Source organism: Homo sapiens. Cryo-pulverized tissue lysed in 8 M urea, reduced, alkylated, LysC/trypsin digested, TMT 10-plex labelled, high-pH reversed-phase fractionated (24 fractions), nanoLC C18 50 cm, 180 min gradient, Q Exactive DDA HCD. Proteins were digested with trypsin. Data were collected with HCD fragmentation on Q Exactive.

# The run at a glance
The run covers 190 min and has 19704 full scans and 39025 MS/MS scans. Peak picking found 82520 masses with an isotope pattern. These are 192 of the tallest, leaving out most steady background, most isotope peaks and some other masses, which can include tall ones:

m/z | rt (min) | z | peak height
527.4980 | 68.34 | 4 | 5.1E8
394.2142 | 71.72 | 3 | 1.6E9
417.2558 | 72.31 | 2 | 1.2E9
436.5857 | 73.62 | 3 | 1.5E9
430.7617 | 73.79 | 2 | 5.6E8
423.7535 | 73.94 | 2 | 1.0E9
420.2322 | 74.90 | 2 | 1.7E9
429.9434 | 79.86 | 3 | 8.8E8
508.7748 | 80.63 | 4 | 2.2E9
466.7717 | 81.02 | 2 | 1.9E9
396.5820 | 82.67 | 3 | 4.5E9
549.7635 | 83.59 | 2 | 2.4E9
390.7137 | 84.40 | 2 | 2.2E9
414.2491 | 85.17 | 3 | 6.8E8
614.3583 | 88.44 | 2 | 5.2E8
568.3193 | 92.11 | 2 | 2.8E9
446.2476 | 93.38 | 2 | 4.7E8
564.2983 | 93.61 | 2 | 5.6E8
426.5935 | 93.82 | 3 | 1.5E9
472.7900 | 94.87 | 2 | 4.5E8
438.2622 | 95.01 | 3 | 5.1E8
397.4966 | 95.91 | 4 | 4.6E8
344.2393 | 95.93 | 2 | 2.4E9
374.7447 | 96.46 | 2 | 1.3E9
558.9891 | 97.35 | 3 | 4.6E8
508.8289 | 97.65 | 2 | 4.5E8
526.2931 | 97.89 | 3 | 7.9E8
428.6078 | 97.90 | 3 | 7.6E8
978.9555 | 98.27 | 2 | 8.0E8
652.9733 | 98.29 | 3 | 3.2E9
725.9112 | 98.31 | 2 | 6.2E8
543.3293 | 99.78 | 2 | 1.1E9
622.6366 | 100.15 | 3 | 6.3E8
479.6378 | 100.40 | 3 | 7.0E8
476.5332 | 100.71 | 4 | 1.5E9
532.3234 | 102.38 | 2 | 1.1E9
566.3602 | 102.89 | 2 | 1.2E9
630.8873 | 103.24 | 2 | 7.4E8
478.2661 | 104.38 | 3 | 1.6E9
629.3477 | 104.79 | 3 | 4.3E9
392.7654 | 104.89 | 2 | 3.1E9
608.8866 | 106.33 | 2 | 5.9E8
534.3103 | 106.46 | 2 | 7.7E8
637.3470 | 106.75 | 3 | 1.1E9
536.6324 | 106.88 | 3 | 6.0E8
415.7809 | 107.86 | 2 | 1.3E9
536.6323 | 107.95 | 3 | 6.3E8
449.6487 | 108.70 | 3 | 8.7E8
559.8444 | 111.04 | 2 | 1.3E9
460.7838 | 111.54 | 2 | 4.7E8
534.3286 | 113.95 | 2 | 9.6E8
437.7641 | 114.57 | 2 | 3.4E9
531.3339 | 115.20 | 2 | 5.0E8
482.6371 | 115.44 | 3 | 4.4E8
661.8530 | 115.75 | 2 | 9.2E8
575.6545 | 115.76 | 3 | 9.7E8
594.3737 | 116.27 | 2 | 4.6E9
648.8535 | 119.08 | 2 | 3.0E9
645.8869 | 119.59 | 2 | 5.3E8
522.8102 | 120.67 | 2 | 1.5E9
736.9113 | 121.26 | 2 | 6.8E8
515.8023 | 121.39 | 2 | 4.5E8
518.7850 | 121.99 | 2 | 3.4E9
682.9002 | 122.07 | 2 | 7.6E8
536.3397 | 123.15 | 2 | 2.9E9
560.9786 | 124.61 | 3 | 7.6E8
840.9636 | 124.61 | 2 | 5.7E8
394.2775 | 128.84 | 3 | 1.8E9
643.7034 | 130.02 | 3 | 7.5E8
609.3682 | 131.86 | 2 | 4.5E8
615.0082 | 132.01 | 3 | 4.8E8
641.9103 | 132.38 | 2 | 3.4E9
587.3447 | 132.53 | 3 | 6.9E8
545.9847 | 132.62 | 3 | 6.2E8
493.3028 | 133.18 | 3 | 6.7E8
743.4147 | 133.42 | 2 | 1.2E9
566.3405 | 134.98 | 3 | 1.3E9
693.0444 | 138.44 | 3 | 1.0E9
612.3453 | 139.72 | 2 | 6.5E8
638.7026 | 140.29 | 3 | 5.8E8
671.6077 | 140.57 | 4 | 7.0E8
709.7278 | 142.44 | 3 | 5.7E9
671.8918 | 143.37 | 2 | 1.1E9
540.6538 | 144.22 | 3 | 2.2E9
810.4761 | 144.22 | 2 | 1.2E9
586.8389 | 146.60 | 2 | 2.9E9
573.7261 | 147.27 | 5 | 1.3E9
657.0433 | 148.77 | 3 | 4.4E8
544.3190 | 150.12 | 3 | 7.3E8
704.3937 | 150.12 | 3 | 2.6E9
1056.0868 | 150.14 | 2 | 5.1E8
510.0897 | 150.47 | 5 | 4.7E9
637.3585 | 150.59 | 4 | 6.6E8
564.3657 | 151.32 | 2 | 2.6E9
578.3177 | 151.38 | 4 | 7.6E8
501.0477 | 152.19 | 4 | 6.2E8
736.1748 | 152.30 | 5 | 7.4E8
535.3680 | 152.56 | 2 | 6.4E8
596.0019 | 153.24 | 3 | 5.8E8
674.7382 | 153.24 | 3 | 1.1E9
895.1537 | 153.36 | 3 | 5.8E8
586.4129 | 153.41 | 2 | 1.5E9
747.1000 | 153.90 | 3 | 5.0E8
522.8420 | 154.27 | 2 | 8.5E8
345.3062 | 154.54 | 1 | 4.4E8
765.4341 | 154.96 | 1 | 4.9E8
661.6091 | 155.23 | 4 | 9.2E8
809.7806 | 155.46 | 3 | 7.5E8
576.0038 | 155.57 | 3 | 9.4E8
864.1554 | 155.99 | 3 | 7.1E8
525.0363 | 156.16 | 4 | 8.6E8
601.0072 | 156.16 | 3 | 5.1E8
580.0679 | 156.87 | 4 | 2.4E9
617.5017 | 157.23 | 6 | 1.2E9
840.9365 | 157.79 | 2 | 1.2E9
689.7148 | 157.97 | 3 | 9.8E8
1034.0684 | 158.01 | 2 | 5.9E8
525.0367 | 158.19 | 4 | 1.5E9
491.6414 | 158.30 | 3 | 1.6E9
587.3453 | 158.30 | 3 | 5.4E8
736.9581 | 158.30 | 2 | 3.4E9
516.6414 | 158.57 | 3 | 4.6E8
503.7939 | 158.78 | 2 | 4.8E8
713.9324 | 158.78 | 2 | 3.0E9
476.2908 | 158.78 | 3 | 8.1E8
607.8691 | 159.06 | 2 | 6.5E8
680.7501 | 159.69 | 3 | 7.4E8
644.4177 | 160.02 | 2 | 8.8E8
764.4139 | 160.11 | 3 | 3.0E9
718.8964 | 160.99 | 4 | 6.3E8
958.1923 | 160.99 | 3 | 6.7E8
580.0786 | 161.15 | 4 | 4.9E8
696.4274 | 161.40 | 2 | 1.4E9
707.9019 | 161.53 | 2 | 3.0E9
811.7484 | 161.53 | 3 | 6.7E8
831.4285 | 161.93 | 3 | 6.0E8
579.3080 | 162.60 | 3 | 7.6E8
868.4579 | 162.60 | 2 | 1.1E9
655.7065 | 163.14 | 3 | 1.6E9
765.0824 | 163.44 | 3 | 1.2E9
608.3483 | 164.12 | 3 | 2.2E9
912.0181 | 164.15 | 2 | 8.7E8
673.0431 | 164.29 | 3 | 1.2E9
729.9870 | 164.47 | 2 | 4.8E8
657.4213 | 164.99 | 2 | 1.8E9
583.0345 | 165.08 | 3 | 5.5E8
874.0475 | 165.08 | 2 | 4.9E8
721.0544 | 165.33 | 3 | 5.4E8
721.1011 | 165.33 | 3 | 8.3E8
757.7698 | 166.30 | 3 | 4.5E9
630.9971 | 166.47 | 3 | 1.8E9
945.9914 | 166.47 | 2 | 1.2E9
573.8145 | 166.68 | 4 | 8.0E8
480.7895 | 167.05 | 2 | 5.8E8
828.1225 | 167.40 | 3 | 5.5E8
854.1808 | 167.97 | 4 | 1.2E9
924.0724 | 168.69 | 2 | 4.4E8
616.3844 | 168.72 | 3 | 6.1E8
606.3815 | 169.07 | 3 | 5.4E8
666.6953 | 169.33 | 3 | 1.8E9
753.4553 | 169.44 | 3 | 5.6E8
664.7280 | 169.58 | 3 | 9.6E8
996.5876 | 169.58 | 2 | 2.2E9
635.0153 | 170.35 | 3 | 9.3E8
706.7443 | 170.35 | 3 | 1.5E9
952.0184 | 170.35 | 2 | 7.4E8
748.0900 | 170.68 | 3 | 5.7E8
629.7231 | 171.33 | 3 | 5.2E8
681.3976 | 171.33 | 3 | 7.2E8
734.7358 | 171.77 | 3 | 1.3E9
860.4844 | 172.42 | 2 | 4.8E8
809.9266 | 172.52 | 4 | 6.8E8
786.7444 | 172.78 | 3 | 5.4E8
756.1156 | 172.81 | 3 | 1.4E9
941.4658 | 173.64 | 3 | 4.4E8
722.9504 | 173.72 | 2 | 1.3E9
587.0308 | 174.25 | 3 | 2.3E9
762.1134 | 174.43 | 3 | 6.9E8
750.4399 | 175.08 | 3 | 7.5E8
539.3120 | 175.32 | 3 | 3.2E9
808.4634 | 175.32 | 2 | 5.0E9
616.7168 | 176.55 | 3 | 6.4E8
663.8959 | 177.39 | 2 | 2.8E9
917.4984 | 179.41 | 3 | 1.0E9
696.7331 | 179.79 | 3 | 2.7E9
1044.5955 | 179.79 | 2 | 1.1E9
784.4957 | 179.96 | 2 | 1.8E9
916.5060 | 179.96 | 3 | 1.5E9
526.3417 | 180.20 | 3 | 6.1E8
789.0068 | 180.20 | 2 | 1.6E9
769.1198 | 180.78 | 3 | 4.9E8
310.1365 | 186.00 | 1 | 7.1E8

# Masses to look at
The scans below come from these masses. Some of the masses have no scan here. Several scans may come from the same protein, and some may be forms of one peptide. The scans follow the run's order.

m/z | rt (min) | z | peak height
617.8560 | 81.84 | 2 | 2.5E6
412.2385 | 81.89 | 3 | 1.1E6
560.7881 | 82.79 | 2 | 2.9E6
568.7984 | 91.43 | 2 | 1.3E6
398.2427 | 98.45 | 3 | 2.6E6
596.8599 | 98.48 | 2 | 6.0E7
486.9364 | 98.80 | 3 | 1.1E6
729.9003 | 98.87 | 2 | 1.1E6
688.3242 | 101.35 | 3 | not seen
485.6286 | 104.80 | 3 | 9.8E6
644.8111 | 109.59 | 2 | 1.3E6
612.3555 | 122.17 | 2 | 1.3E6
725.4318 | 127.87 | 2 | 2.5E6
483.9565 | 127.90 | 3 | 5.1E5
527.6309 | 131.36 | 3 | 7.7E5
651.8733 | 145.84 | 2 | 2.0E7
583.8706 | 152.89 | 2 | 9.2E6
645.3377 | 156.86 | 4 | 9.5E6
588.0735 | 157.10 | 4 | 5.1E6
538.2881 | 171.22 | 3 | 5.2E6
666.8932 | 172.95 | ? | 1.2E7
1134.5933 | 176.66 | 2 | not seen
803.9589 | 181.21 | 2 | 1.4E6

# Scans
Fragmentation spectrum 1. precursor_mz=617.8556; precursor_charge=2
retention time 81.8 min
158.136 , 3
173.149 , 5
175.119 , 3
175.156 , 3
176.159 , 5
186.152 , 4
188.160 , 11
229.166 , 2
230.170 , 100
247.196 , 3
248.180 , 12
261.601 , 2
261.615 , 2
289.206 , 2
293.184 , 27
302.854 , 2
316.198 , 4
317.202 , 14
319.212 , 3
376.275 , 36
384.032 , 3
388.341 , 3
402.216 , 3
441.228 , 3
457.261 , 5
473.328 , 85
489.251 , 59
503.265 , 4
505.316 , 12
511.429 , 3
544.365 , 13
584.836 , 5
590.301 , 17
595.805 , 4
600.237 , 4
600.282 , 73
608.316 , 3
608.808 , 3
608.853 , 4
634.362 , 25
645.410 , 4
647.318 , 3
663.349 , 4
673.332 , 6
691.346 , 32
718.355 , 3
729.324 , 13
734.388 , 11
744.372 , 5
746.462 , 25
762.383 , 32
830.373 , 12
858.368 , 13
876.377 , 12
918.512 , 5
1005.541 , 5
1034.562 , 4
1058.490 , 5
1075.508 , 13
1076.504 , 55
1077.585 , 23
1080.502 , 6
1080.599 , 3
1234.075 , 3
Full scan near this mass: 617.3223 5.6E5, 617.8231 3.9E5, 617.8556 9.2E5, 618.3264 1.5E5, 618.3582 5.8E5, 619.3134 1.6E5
Matched peaks: 376.275 -> y1, 473.328 -> y2, 544.365 -> y3, 645.410 -> y4, 746.462 -> y5, 918.512 -> y7, 317.202 -> b1, 489.251 -> b3, 590.301 -> b4, 691.346 -> b5, 762.383 -> b6, 673.332 -> b5-H2O, 744.372 -> b6-H2O, 289.206 -> a1, 663.349 -> a5, 734.388 -> a6, 608.853 -> prec-H2O++, 230.170 -> tag ion
Candidate peptides: {"[TMT6plex]-SGDTTAPK[TMT6plex]": "very strong"}

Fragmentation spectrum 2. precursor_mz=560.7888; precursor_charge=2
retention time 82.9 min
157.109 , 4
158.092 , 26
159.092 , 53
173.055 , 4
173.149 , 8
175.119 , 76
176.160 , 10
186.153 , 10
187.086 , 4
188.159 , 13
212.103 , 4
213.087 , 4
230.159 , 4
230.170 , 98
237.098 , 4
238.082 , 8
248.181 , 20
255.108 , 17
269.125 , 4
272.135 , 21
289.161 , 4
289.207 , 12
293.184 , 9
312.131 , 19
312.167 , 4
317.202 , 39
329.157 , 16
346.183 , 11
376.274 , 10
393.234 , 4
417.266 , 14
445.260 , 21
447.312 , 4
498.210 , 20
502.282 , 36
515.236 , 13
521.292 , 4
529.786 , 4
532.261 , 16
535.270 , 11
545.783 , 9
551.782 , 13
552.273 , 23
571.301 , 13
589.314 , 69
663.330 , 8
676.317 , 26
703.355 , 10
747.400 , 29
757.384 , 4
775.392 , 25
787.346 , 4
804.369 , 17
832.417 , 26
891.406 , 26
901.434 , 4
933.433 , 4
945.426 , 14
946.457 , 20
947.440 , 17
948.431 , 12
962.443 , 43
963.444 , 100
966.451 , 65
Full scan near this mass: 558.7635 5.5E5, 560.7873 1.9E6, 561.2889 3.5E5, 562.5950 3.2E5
Matched peaks: 175.119 -> y1, 289.161 -> y2, 346.183 -> y3, 532.261 -> y4, 676.317 -> y6, 804.369 -> y7, 317.202 -> b1, 445.260 -> b2, 502.282 -> b3, 589.314 -> b4, 775.392 -> b5, 832.417 -> b6, 946.457 -> b7, 157.109 -> y1-H2O, 158.092 -> y1-NH3, 272.135 -> y2-NH3, 329.157 -> y3-NH3, 515.236 -> y4-NH3, 787.346 -> y7-NH3, 571.301 -> b4-H2O, 757.384 -> b5-H2O, 289.207 -> a1, 417.266 -> a2, 747.400 -> a5, 551.782 -> prec-H2O++, 552.273 -> prec-NH3++, 159.092 -> imm(W), 230.170 -> tag ion
Candidate peptides: {"[TMT6plex]-SQGSWGNR": "very strong"}

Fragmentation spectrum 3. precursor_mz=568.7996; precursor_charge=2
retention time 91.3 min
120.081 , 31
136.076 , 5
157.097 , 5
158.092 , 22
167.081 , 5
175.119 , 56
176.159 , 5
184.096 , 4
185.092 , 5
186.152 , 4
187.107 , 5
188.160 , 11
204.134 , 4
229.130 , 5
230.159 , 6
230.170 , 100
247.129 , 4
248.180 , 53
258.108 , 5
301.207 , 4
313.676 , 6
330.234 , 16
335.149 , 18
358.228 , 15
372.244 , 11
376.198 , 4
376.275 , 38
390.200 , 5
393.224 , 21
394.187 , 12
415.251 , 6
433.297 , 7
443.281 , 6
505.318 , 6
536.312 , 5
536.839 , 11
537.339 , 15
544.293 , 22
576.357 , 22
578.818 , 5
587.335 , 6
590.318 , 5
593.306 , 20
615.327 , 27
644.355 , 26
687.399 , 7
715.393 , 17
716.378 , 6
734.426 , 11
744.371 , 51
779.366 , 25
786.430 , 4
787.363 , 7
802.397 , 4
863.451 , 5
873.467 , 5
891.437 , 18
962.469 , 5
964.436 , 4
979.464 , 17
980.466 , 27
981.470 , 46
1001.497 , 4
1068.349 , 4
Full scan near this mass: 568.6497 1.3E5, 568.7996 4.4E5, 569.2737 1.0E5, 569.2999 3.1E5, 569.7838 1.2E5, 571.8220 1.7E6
Matched peaks: 175.119 -> y1, 393.224 -> y3, 593.306 -> y5, 779.366 -> y7, 358.228 -> b1, 415.251 -> b2, 544.293 -> b3, 615.327 -> b4, 744.371 -> b5, 891.437 -> b6, 962.469 -> b7, 158.092 -> y1-NH3, 229.130 -> y2-NH3, 376.198 -> y3-NH3, 330.234 -> a1, 587.335 -> a4, 716.378 -> a5, 258.108 -> internal GEA, 120.081 -> imm(F), 230.170 -> tag ion
Candidate peptides: {"[TMT6plex]-QGEAEFAR": "very strong"}

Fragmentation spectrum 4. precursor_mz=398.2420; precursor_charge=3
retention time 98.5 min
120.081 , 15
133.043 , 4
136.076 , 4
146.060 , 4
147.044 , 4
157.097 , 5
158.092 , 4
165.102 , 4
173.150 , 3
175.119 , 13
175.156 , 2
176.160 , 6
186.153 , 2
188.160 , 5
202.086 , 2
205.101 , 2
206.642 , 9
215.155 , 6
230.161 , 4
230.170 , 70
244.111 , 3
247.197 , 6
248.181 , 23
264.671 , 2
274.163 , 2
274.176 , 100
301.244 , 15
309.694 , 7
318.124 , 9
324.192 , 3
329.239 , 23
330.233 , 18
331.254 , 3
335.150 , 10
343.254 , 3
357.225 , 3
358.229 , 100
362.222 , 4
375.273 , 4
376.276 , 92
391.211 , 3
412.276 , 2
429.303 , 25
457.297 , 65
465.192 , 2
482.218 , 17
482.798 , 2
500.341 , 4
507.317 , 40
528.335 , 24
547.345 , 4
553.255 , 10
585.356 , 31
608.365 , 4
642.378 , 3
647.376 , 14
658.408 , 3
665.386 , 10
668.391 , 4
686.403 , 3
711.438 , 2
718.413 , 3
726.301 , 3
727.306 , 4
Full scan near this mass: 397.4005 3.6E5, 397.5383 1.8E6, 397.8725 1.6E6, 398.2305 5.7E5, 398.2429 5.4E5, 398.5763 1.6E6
Matched peaks: 376.276 -> y1, 507.317 -> y2, 608.365 -> y3, 665.386 -> y4, 358.229 -> b1, 457.297 -> b2, 528.335 -> b3, 585.356 -> b4, 686.403 -> b5, 647.376 -> y4-H2O, 324.192 -> y4-H2O++, 718.413 -> y5-H2O, 668.391 -> b5-H2O, 330.233 -> a1, 429.303 -> a2, 500.341 -> a3, 658.408 -> a5, 230.170 -> tag ion
Candidate peptides: {"[TMT6plex]-QVAGTMK[TMT6plex]": "very strong"}

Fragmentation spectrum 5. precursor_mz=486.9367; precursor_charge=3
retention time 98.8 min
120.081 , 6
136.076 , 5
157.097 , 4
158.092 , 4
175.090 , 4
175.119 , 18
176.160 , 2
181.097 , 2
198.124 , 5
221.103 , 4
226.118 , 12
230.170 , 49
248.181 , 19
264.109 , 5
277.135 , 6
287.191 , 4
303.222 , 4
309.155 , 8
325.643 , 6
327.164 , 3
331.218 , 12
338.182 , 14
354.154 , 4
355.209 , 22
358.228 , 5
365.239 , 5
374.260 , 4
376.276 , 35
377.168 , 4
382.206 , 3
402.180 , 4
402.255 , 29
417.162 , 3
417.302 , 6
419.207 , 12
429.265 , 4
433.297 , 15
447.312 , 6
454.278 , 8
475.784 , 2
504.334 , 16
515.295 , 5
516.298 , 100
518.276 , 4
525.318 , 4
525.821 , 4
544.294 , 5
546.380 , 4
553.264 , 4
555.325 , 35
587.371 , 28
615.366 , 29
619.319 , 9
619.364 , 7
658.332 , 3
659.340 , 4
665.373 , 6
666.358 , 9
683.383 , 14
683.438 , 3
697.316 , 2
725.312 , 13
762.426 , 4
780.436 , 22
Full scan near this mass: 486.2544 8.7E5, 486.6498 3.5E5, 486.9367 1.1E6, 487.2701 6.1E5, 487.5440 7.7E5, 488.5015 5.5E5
Matched peaks: 175.119 -> y1, 419.207 -> y3, 518.276 -> y4, 619.319 -> y5, 331.218 -> b1, 402.255 -> b2, 516.298 -> b3, 615.366 -> b4, 158.092 -> y1-NH3, 355.209 -> y3-CH4SO, 402.180 -> y3-NH3, 454.278 -> y4-CH4SO, 555.325 -> y5-CH4SO, 683.383 -> y6-CH4SO, 780.436 -> y7-CH4SO, 303.222 -> a1, 374.260 -> a2, 587.371 -> a4, 309.155 -> internal PQT-H2O, 327.164 -> internal PQT, 382.206 -> internal ANVP, 230.170 -> tag ion
Candidate peptides: {"[TMT6plex]-TANVPQTVPM[Oxidation]R": "very strong"}

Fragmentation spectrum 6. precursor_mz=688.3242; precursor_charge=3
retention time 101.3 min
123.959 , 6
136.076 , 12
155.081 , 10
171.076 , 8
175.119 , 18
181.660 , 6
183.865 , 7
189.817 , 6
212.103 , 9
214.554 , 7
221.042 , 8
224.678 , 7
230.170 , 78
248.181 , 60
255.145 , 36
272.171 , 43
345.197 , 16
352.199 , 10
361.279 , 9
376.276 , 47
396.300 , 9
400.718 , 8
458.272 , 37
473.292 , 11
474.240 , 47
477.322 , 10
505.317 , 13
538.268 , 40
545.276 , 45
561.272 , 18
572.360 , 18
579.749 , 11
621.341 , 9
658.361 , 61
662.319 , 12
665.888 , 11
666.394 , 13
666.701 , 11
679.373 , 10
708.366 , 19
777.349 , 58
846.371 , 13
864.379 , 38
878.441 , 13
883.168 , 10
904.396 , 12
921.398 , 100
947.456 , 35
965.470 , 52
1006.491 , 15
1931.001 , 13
Matched peaks: 175.119 -> y1, 272.171 -> y2, 458.272 -> y4, 621.341 -> y5, 708.366 -> y6, 345.197 -> b1, 474.240 -> b2, 561.272 -> b3, 662.319 -> b4, 777.349 -> b5, 864.379 -> b6, 921.398 -> b7, 255.145 -> y2-NH3, 878.441 -> y8-CH4SO, 965.470 -> y9-CH4SO, 846.371 -> b6-H2O, 136.076 -> imm(Y), 230.170 -> tag ion
Candidate peptides: {"[TMT6plex]-DESTDSGLSM[Oxidation]SSYSVPR": "strong"}

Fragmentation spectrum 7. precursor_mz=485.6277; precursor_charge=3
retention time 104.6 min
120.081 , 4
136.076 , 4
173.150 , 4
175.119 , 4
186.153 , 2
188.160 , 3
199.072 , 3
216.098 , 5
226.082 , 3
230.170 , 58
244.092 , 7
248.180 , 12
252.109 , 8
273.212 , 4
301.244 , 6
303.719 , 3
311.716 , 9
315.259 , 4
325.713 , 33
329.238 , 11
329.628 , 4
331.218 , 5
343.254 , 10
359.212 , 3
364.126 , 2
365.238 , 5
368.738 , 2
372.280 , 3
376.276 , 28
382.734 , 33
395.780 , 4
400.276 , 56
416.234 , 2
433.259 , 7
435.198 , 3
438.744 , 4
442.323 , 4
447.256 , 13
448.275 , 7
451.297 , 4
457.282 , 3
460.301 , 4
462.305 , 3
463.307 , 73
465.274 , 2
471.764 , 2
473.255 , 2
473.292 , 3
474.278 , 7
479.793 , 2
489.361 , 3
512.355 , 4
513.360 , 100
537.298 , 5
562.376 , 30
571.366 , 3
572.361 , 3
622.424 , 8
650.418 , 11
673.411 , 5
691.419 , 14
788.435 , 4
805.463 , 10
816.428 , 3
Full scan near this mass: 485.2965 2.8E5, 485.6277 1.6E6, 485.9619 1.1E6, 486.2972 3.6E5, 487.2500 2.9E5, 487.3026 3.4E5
Matched peaks: 376.276 -> y1, 463.307 -> y2, 562.376 -> y3, 691.419 -> y4, 805.463 -> y5, 471.764 -> y6++, 343.254 -> b1, 400.276 -> b2, 513.360 -> b3, 650.418 -> b4, 325.713 -> b4++, 382.734 -> b5++, 447.256 -> b6++, 673.411 -> y4-H2O, 788.435 -> y5-NH3, 438.744 -> b6-NH3++, 315.259 -> a1, 372.280 -> a2, 622.424 -> a4, 216.098 -> internal NE-CO, 226.082 -> internal NE-H2O, 244.092 -> internal NE, 252.109 -> internal HN, 230.170 -> tag ion
Candidate peptides: {"[TMT6plex]-LGIHNEVSK[TMT6plex]": "very strong"}

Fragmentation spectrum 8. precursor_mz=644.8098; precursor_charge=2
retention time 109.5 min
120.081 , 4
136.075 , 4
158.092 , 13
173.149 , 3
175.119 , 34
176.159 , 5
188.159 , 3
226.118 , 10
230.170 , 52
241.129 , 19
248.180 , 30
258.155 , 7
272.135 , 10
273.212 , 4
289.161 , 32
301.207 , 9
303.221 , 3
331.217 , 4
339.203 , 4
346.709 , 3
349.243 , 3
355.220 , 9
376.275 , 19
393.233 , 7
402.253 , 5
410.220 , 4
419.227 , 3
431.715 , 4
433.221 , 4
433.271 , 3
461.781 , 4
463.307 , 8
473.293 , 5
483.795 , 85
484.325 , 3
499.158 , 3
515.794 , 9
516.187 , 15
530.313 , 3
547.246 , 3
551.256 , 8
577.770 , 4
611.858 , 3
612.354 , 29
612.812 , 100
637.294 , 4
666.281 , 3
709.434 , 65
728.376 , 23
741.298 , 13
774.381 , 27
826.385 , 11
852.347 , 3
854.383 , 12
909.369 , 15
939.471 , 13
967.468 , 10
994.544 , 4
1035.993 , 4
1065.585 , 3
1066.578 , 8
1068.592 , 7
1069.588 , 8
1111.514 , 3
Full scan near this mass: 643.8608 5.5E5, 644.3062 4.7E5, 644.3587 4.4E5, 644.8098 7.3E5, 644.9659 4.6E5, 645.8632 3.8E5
Matched peaks: none made
Candidate peptides: no peptide assigned

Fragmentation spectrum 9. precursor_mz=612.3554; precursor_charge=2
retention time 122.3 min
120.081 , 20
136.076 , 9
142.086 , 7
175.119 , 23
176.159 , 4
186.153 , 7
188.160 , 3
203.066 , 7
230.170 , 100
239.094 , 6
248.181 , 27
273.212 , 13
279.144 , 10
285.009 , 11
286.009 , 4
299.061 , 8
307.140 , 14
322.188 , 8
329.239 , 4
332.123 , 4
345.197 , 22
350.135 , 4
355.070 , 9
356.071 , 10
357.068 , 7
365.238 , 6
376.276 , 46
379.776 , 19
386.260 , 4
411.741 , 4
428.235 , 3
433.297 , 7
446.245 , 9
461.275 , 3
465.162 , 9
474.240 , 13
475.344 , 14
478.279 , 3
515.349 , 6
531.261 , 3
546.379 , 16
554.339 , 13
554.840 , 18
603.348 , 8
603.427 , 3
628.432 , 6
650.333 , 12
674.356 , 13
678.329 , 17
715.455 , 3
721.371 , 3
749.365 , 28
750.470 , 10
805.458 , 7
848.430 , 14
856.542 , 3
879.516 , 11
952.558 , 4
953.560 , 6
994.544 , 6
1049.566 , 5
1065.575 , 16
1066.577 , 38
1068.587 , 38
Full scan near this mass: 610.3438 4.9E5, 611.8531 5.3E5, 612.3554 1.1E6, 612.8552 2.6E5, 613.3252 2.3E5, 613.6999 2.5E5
Matched peaks: 376.276 -> y1, 475.344 -> y2, 546.379 -> y3, 750.470 -> y5, 879.516 -> y6, 345.197 -> b1, 474.240 -> b2, 531.261 -> b3, 678.329 -> b4, 749.365 -> b5, 848.430 -> b6, 446.245 -> a2, 650.333 -> a4, 721.371 -> a5, 603.348 -> prec-H2O++, 120.081 -> imm(F), 230.170 -> tag ion
Candidate peptides: {"[TMT6plex]-DEGFAVK[TMT6plex]": "very strong"}

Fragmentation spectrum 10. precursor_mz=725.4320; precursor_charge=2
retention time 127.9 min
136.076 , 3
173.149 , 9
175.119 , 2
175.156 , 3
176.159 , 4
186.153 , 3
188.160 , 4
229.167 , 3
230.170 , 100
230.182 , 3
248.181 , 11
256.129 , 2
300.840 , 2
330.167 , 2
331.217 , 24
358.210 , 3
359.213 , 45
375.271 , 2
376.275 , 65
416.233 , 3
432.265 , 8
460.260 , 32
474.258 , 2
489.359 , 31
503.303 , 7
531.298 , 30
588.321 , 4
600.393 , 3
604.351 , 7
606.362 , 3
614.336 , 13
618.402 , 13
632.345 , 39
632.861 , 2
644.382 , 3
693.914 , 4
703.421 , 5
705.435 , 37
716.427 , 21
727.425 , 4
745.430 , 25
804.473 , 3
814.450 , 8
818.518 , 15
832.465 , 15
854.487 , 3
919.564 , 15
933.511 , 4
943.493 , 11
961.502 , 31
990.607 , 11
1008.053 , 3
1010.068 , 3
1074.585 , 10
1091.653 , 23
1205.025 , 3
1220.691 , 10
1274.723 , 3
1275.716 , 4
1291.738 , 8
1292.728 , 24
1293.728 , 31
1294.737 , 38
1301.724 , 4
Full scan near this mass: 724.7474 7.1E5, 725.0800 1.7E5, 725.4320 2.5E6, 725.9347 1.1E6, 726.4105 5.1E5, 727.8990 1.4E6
Matched peaks: 376.275 -> y1, 489.359 -> y2, 618.402 -> y3, 705.435 -> y4, 818.518 -> y5, 919.564 -> y6, 990.607 -> y7, 1091.653 -> y8, 359.213 -> b1, 460.260 -> b2, 531.298 -> b3, 632.345 -> b4, 745.430 -> b5, 832.465 -> b6, 961.502 -> b7, 1074.585 -> b8, 600.393 -> y3-H2O, 614.336 -> b4-H2O, 727.425 -> b5-H2O, 814.450 -> b6-H2O, 943.493 -> b7-H2O, 331.217 -> a1, 432.265 -> a2, 503.303 -> a3, 604.351 -> a4, 933.511 -> a7, 716.427 -> prec-H2O++, 330.167 -> internal LSE, 230.170 -> tag ion
Candidate peptides: {"[TMT6plex]-ETATLSEIK[TMT6plex]": "very strong"}

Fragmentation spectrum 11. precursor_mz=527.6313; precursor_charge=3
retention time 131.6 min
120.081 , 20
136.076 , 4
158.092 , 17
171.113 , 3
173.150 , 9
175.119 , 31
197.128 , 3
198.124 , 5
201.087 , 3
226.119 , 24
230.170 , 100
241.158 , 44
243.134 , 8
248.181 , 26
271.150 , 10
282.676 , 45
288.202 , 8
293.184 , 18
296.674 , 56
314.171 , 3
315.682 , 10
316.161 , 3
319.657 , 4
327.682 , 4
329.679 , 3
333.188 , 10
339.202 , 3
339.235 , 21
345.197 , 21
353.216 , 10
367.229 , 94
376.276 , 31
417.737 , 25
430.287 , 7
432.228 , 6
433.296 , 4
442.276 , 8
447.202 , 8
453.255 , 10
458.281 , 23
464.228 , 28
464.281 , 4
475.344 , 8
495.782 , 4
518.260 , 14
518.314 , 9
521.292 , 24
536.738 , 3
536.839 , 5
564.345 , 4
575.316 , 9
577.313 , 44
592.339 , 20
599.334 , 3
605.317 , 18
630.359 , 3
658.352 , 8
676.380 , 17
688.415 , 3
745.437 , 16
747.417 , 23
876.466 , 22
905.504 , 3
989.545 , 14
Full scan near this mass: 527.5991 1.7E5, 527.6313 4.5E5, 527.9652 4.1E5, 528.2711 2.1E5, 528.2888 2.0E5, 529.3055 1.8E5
Matched peaks: 175.119 -> y1, 333.188 -> y3, 464.228 -> y4, 577.313 -> y5, 676.380 -> y6, 747.417 -> y7, 876.466 -> y8, 989.545 -> y9, 367.229 -> b1, 464.281 -> b2, 592.339 -> b3, 296.674 -> b3++, 353.216 -> b4++, 417.737 -> b5++, 905.504 -> b6, 453.255 -> b6++, 158.092 -> y1-NH3, 316.161 -> y3-NH3, 447.202 -> y4-NH3, 575.316 -> b3-NH3, 339.235 -> a1, 564.345 -> a3, 171.113 -> internal AV, 198.124 -> internal PQ-CO, 201.087 -> internal EA, 226.119 -> internal PQ, 243.134 -> internal LE, 314.171 -> internal LEA, 339.202 -> internal PQL, 230.170 -> tag ion
Candidate peptides: {"[TMT6plex]-HPQLEAVLMGTR": "very strong"}

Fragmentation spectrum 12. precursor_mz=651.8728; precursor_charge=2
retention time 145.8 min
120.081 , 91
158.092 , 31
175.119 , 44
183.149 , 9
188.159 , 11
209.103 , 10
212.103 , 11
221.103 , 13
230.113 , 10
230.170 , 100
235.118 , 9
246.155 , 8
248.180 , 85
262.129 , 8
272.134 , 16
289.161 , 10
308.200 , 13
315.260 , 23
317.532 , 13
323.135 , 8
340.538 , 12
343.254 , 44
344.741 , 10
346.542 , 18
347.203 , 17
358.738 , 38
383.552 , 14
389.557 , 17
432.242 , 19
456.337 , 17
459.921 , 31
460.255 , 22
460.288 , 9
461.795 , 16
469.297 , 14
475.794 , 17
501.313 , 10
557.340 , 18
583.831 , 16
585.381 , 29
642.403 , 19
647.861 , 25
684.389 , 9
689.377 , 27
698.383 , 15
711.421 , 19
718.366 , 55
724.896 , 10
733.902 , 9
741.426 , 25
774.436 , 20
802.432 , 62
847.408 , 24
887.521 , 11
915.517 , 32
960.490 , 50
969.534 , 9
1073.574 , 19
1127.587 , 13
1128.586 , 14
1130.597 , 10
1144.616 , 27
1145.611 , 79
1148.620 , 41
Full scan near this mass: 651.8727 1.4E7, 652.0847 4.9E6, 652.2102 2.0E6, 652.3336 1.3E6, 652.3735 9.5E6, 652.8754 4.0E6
Matched peaks: 175.119 -> y1, 289.161 -> y3, 501.313 -> y5, 718.366 -> y7, 847.408 -> y8, 960.490 -> y9, 343.254 -> b1, 456.337 -> b2, 585.381 -> b3, 642.403 -> b4, 802.432 -> b5, 915.517 -> b6, 158.092 -> y1-NH3, 272.134 -> y3-NH3, 315.260 -> a1, 774.436 -> a5, 887.521 -> a6, 230.170 -> tag ion
Candidate peptides: {"[TMT6plex]-LLEGC[Carbamidomethyl]LVGGR": "very strong"}

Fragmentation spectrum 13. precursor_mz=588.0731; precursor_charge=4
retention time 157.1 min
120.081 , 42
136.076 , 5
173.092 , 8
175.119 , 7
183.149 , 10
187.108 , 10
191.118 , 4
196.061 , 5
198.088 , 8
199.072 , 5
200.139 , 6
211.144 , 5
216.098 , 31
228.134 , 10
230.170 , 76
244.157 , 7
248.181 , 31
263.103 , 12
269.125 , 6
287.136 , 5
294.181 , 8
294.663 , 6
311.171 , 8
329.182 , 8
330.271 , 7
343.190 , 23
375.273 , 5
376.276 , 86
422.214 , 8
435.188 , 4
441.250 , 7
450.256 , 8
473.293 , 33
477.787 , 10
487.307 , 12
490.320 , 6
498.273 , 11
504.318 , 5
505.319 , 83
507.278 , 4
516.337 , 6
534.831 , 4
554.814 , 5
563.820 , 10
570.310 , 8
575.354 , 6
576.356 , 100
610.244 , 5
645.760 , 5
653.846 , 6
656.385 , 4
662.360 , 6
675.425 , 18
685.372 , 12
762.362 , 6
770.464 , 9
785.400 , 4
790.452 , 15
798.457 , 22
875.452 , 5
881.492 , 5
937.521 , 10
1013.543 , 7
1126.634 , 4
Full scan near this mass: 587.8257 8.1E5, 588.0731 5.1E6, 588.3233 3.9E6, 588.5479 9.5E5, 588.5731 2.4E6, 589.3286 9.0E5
Matched peaks: 376.276 -> y1, 505.319 -> y2, 576.356 -> y3, 675.425 -> y4, 790.452 -> y5, 937.521 -> y6, 881.492 -> y14++, 473.293 -> b2, 294.663 -> b3++, 685.372 -> b4, 343.190 -> b4++, 798.457 -> b5, 450.256 -> b6++, 1013.543 -> b7, 507.278 -> b7++, 1126.634 -> b8, 563.820 -> b8++, 487.307 -> y2-H2O, 244.157 -> y2-H2O++, 570.310 -> b3-H2O, 441.250 -> b6-H2O++, 498.273 -> b7-H2O++, 554.814 -> b8-H2O++, 662.360 -> b10-H2O++, 330.271 -> a1, 770.464 -> a5, 173.092 -> internal TA, 183.149 -> internal PL-CO, 198.088 -> internal TN-H2O, 200.139 -> internal NL-CO, 211.144 -> internal PL, 216.098 -> internal TN, 228.134 -> internal NL, 263.103 -> internal FD, 269.125 -> internal NTA-H2O, 287.136 -> internal NTA, 311.171 -> internal LTN-H2O, 329.182 -> internal LTN, 435.188 -> internal TAFD, 120.081 -> imm(F), 230.170 -> tag ion
Candidate peptides: {"K[TMT6plex]DDPLTNLNTAFDVAEK[TMT6plex]": "moderate", "[TMT6plex]-KDDPLTNLNTAFDVAEK[TMT6plex]": "very weak"}

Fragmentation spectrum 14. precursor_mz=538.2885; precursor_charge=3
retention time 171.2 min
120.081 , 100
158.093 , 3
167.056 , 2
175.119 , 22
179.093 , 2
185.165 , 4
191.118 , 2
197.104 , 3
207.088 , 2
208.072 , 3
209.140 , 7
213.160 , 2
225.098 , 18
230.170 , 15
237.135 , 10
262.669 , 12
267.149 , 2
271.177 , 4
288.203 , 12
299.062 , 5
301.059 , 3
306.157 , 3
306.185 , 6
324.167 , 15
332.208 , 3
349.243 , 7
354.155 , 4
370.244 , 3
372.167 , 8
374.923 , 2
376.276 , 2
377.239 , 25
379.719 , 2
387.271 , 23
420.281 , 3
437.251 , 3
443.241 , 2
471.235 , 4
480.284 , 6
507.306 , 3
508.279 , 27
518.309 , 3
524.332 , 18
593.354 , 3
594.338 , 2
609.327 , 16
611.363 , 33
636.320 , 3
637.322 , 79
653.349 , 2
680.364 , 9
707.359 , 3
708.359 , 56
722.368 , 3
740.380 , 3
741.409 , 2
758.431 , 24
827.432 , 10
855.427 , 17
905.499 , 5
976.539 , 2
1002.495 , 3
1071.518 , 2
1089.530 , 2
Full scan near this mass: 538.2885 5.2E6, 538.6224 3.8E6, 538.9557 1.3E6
Matched peaks: 175.119 -> y1, 288.203 -> y2, 387.271 -> y3, 524.332 -> y4, 262.669 -> y4++, 611.363 -> y5, 306.185 -> y5++, 758.431 -> y6, 379.719 -> y6++, 905.499 -> y7, 976.539 -> y8, 377.239 -> b1, 508.279 -> b2, 637.322 -> b3, 708.359 -> b4, 855.427 -> b5, 1002.495 -> b6, 1089.530 -> b7, 158.093 -> y1-NH3, 271.177 -> y2-NH3, 370.244 -> y3-NH3, 507.306 -> y4-NH3, 593.354 -> y5-H2O, 594.338 -> y5-NH3, 741.409 -> y6-NH3, 1071.518 -> b7-H2O, 349.243 -> a1, 480.284 -> a2, 609.327 -> a3, 680.364 -> a4, 827.432 -> a5, 185.165 -> internal VL-CO, 197.104 -> internal SH-CO, 207.088 -> internal SH-H2O, 209.140 -> internal HV-CO, 213.160 -> internal VL, 225.098 -> internal SH, 237.135 -> internal HV, 306.157 -> internal SHV-H2O, 324.167 -> internal SHV, 354.155 -> internal FSH-H2O, 372.167 -> internal FSH, 437.251 -> internal SHVL, 471.235 -> internal FSHV, 120.081 -> imm(F), 230.170 -> tag ion
Candidate peptides: {"[TMT6plex]-FMEAFFSHVLR": "very strong"}

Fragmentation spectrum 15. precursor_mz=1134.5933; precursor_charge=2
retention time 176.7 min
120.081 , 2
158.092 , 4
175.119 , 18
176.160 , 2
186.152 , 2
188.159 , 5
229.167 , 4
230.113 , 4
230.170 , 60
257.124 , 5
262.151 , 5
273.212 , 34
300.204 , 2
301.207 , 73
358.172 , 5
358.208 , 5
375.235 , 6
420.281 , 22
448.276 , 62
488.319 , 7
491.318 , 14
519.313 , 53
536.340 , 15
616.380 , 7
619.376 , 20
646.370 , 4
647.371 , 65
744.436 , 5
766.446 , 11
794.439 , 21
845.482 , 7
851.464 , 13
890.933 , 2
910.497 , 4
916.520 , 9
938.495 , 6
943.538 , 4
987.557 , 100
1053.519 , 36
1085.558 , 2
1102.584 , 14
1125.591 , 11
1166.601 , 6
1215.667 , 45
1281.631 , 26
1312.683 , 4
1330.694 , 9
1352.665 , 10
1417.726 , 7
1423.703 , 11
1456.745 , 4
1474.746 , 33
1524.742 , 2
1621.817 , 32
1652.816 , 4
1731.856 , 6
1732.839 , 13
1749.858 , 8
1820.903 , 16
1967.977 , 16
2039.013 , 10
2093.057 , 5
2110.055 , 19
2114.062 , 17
Matched peaks: 175.119 -> y1, 262.151 -> y2, 375.235 -> y3, 488.319 -> y4, 616.380 -> y5, 744.436 -> y6, 845.482 -> y7, 916.520 -> y8, 987.557 -> y9, 1102.584 -> y10, 1215.667 -> y11, 1330.694 -> y12, 1417.726 -> y13, 1474.746 -> y14, 1621.817 -> y15, 1820.903 -> y17, 1967.977 -> y18, 301.207 -> b1, 448.276 -> b2, 519.313 -> b3, 647.371 -> b4, 794.439 -> b5, 851.464 -> b6, 938.495 -> b7, 1053.519 -> b8, 1166.601 -> b9, 1281.631 -> b10, 1352.665 -> b11, 1423.703 -> b12, 1524.742 -> b13, 1652.816 -> b14, 158.092 -> y1-NH3, 358.208 -> y3-NH3, 1085.558 -> y10-NH3, 1312.683 -> y12-H2O, 1456.745 -> y14-H2O, 1731.856 -> y16-H2O, 1732.839 -> y16-NH3, 273.212 -> a1, 420.281 -> a2, 491.318 -> a3, 619.376 -> a4, 766.446 -> a5, 910.497 -> a7, 1125.591 -> prec-H2O++, 230.113 -> internal TQ, 257.124 -> internal QQ, 358.172 -> internal TQQ, 120.081 -> imm(F), 230.170 -> tag ion
Candidate peptides: {"[TMT6plex]-AFAQFGSDLDAATQQLLSR": "very strong"}

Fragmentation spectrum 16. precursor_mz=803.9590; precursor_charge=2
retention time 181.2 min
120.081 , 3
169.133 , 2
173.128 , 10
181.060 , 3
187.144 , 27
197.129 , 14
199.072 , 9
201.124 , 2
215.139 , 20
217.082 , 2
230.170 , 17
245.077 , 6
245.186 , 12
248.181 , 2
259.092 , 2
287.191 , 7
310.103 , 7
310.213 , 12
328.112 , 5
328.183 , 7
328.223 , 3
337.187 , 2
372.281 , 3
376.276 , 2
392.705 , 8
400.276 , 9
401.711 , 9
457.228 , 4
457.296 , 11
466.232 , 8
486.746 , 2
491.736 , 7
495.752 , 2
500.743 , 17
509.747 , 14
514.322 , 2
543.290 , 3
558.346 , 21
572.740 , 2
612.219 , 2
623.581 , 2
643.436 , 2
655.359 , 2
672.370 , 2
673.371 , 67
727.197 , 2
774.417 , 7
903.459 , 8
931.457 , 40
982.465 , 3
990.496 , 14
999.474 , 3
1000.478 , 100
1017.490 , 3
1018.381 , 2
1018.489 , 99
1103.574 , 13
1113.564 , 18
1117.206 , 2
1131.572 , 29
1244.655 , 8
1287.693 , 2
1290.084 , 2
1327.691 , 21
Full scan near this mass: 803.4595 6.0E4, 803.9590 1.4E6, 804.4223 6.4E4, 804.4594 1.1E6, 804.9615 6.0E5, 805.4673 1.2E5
Matched peaks: none made
Candidate peptides: none found

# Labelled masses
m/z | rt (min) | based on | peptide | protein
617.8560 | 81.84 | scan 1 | [TMT6plex]-SGDTTAPK[TMT6plex] | NDUFV1
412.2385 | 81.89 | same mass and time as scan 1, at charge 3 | [TMT6plex]-SGDTTAPK[TMT6plex] | NDUFV1
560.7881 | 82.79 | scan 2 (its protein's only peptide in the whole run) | [TMT6plex]-SQGSWGNR | GIMAP2 (rests on one peptide)
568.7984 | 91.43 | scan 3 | [TMT6plex]-QGEAEFAR | ACTN1
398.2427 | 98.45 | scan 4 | [TMT6plex]-QVAGTMK[TMT6plex] | ATP5F1A
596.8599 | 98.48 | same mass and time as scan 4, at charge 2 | [TMT6plex]-QVAGTMK[TMT6plex] | ATP5F1A
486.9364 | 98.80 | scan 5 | [TMT6plex]-TANVPQTVPM[Oxidation]R | YAP1
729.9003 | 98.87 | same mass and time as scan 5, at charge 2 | [TMT6plex]-TANVPQTVPM[Oxidation]R | YAP1
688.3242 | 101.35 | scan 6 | [TMT6plex]-DESTDSGLSM[Oxidation]SSYSVPR | YAP1
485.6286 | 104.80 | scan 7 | [TMT6plex]-LGIHNEVSK[TMT6plex] | ACTN1
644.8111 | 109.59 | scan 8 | unassigned | -
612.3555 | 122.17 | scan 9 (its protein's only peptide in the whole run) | [TMT6plex]-DEGFAVK[TMT6plex] | GFOD1 (rests on one peptide)
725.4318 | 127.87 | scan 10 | [TMT6plex]-ETATLSEIK[TMT6plex] | ACTN1
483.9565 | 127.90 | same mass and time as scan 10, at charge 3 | [TMT6plex]-ETATLSEIK[TMT6plex] | ACTN1
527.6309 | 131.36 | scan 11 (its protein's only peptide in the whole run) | [TMT6plex]-HPQLEAVLMGTR | FLAD1 (rests on one peptide)
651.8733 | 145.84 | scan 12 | [TMT6plex]-LLEGC[Carbamidomethyl]LVGGR | NDUFV1
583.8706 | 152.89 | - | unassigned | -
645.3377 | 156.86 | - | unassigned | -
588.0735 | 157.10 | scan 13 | K[TMT6plex]DDPLTNLNTAFDVAEK[TMT6plex] (site uncertain) | ACTN1
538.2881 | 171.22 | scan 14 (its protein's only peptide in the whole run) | [TMT6plex]-FMEAFFSHVLR | LRRC41 (rests on one peptide)
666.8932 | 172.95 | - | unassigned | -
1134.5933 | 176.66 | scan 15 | [TMT6plex]-AFAQFGSDLDAATQQLLSR | ATP5F1A
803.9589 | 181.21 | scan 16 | unassigned | -

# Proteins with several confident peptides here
- Scans 1 and 12: 2 peptides of NADH dehydrogenase [ubiquinone] flavoprotein 1, mitochondrial (NDUFV1, P49821). These scans cover residues 21-28 and 138-147 of its 464 residues.
- Scans 3, 7, 10 and 13: 4 peptides of Alpha-actinin-1 (ACTN1, P12814). These scans cover residues 198-214, 423-431, 569-577 and 787-794 of its 892 residues.
- Scans 4 and 15: 2 peptides of ATP synthase F(1) complex subunit alpha, mitochondrial (ATP5F1A, P25705). These scans cover residues 428-434 and 445-463 of its 553 residues.
- Scans 5 and 6: 2 peptides of Transcriptional coactivator YAP1 (YAP1, P46937). These scans cover residues 77-87 and 395-411 of its 504 residues.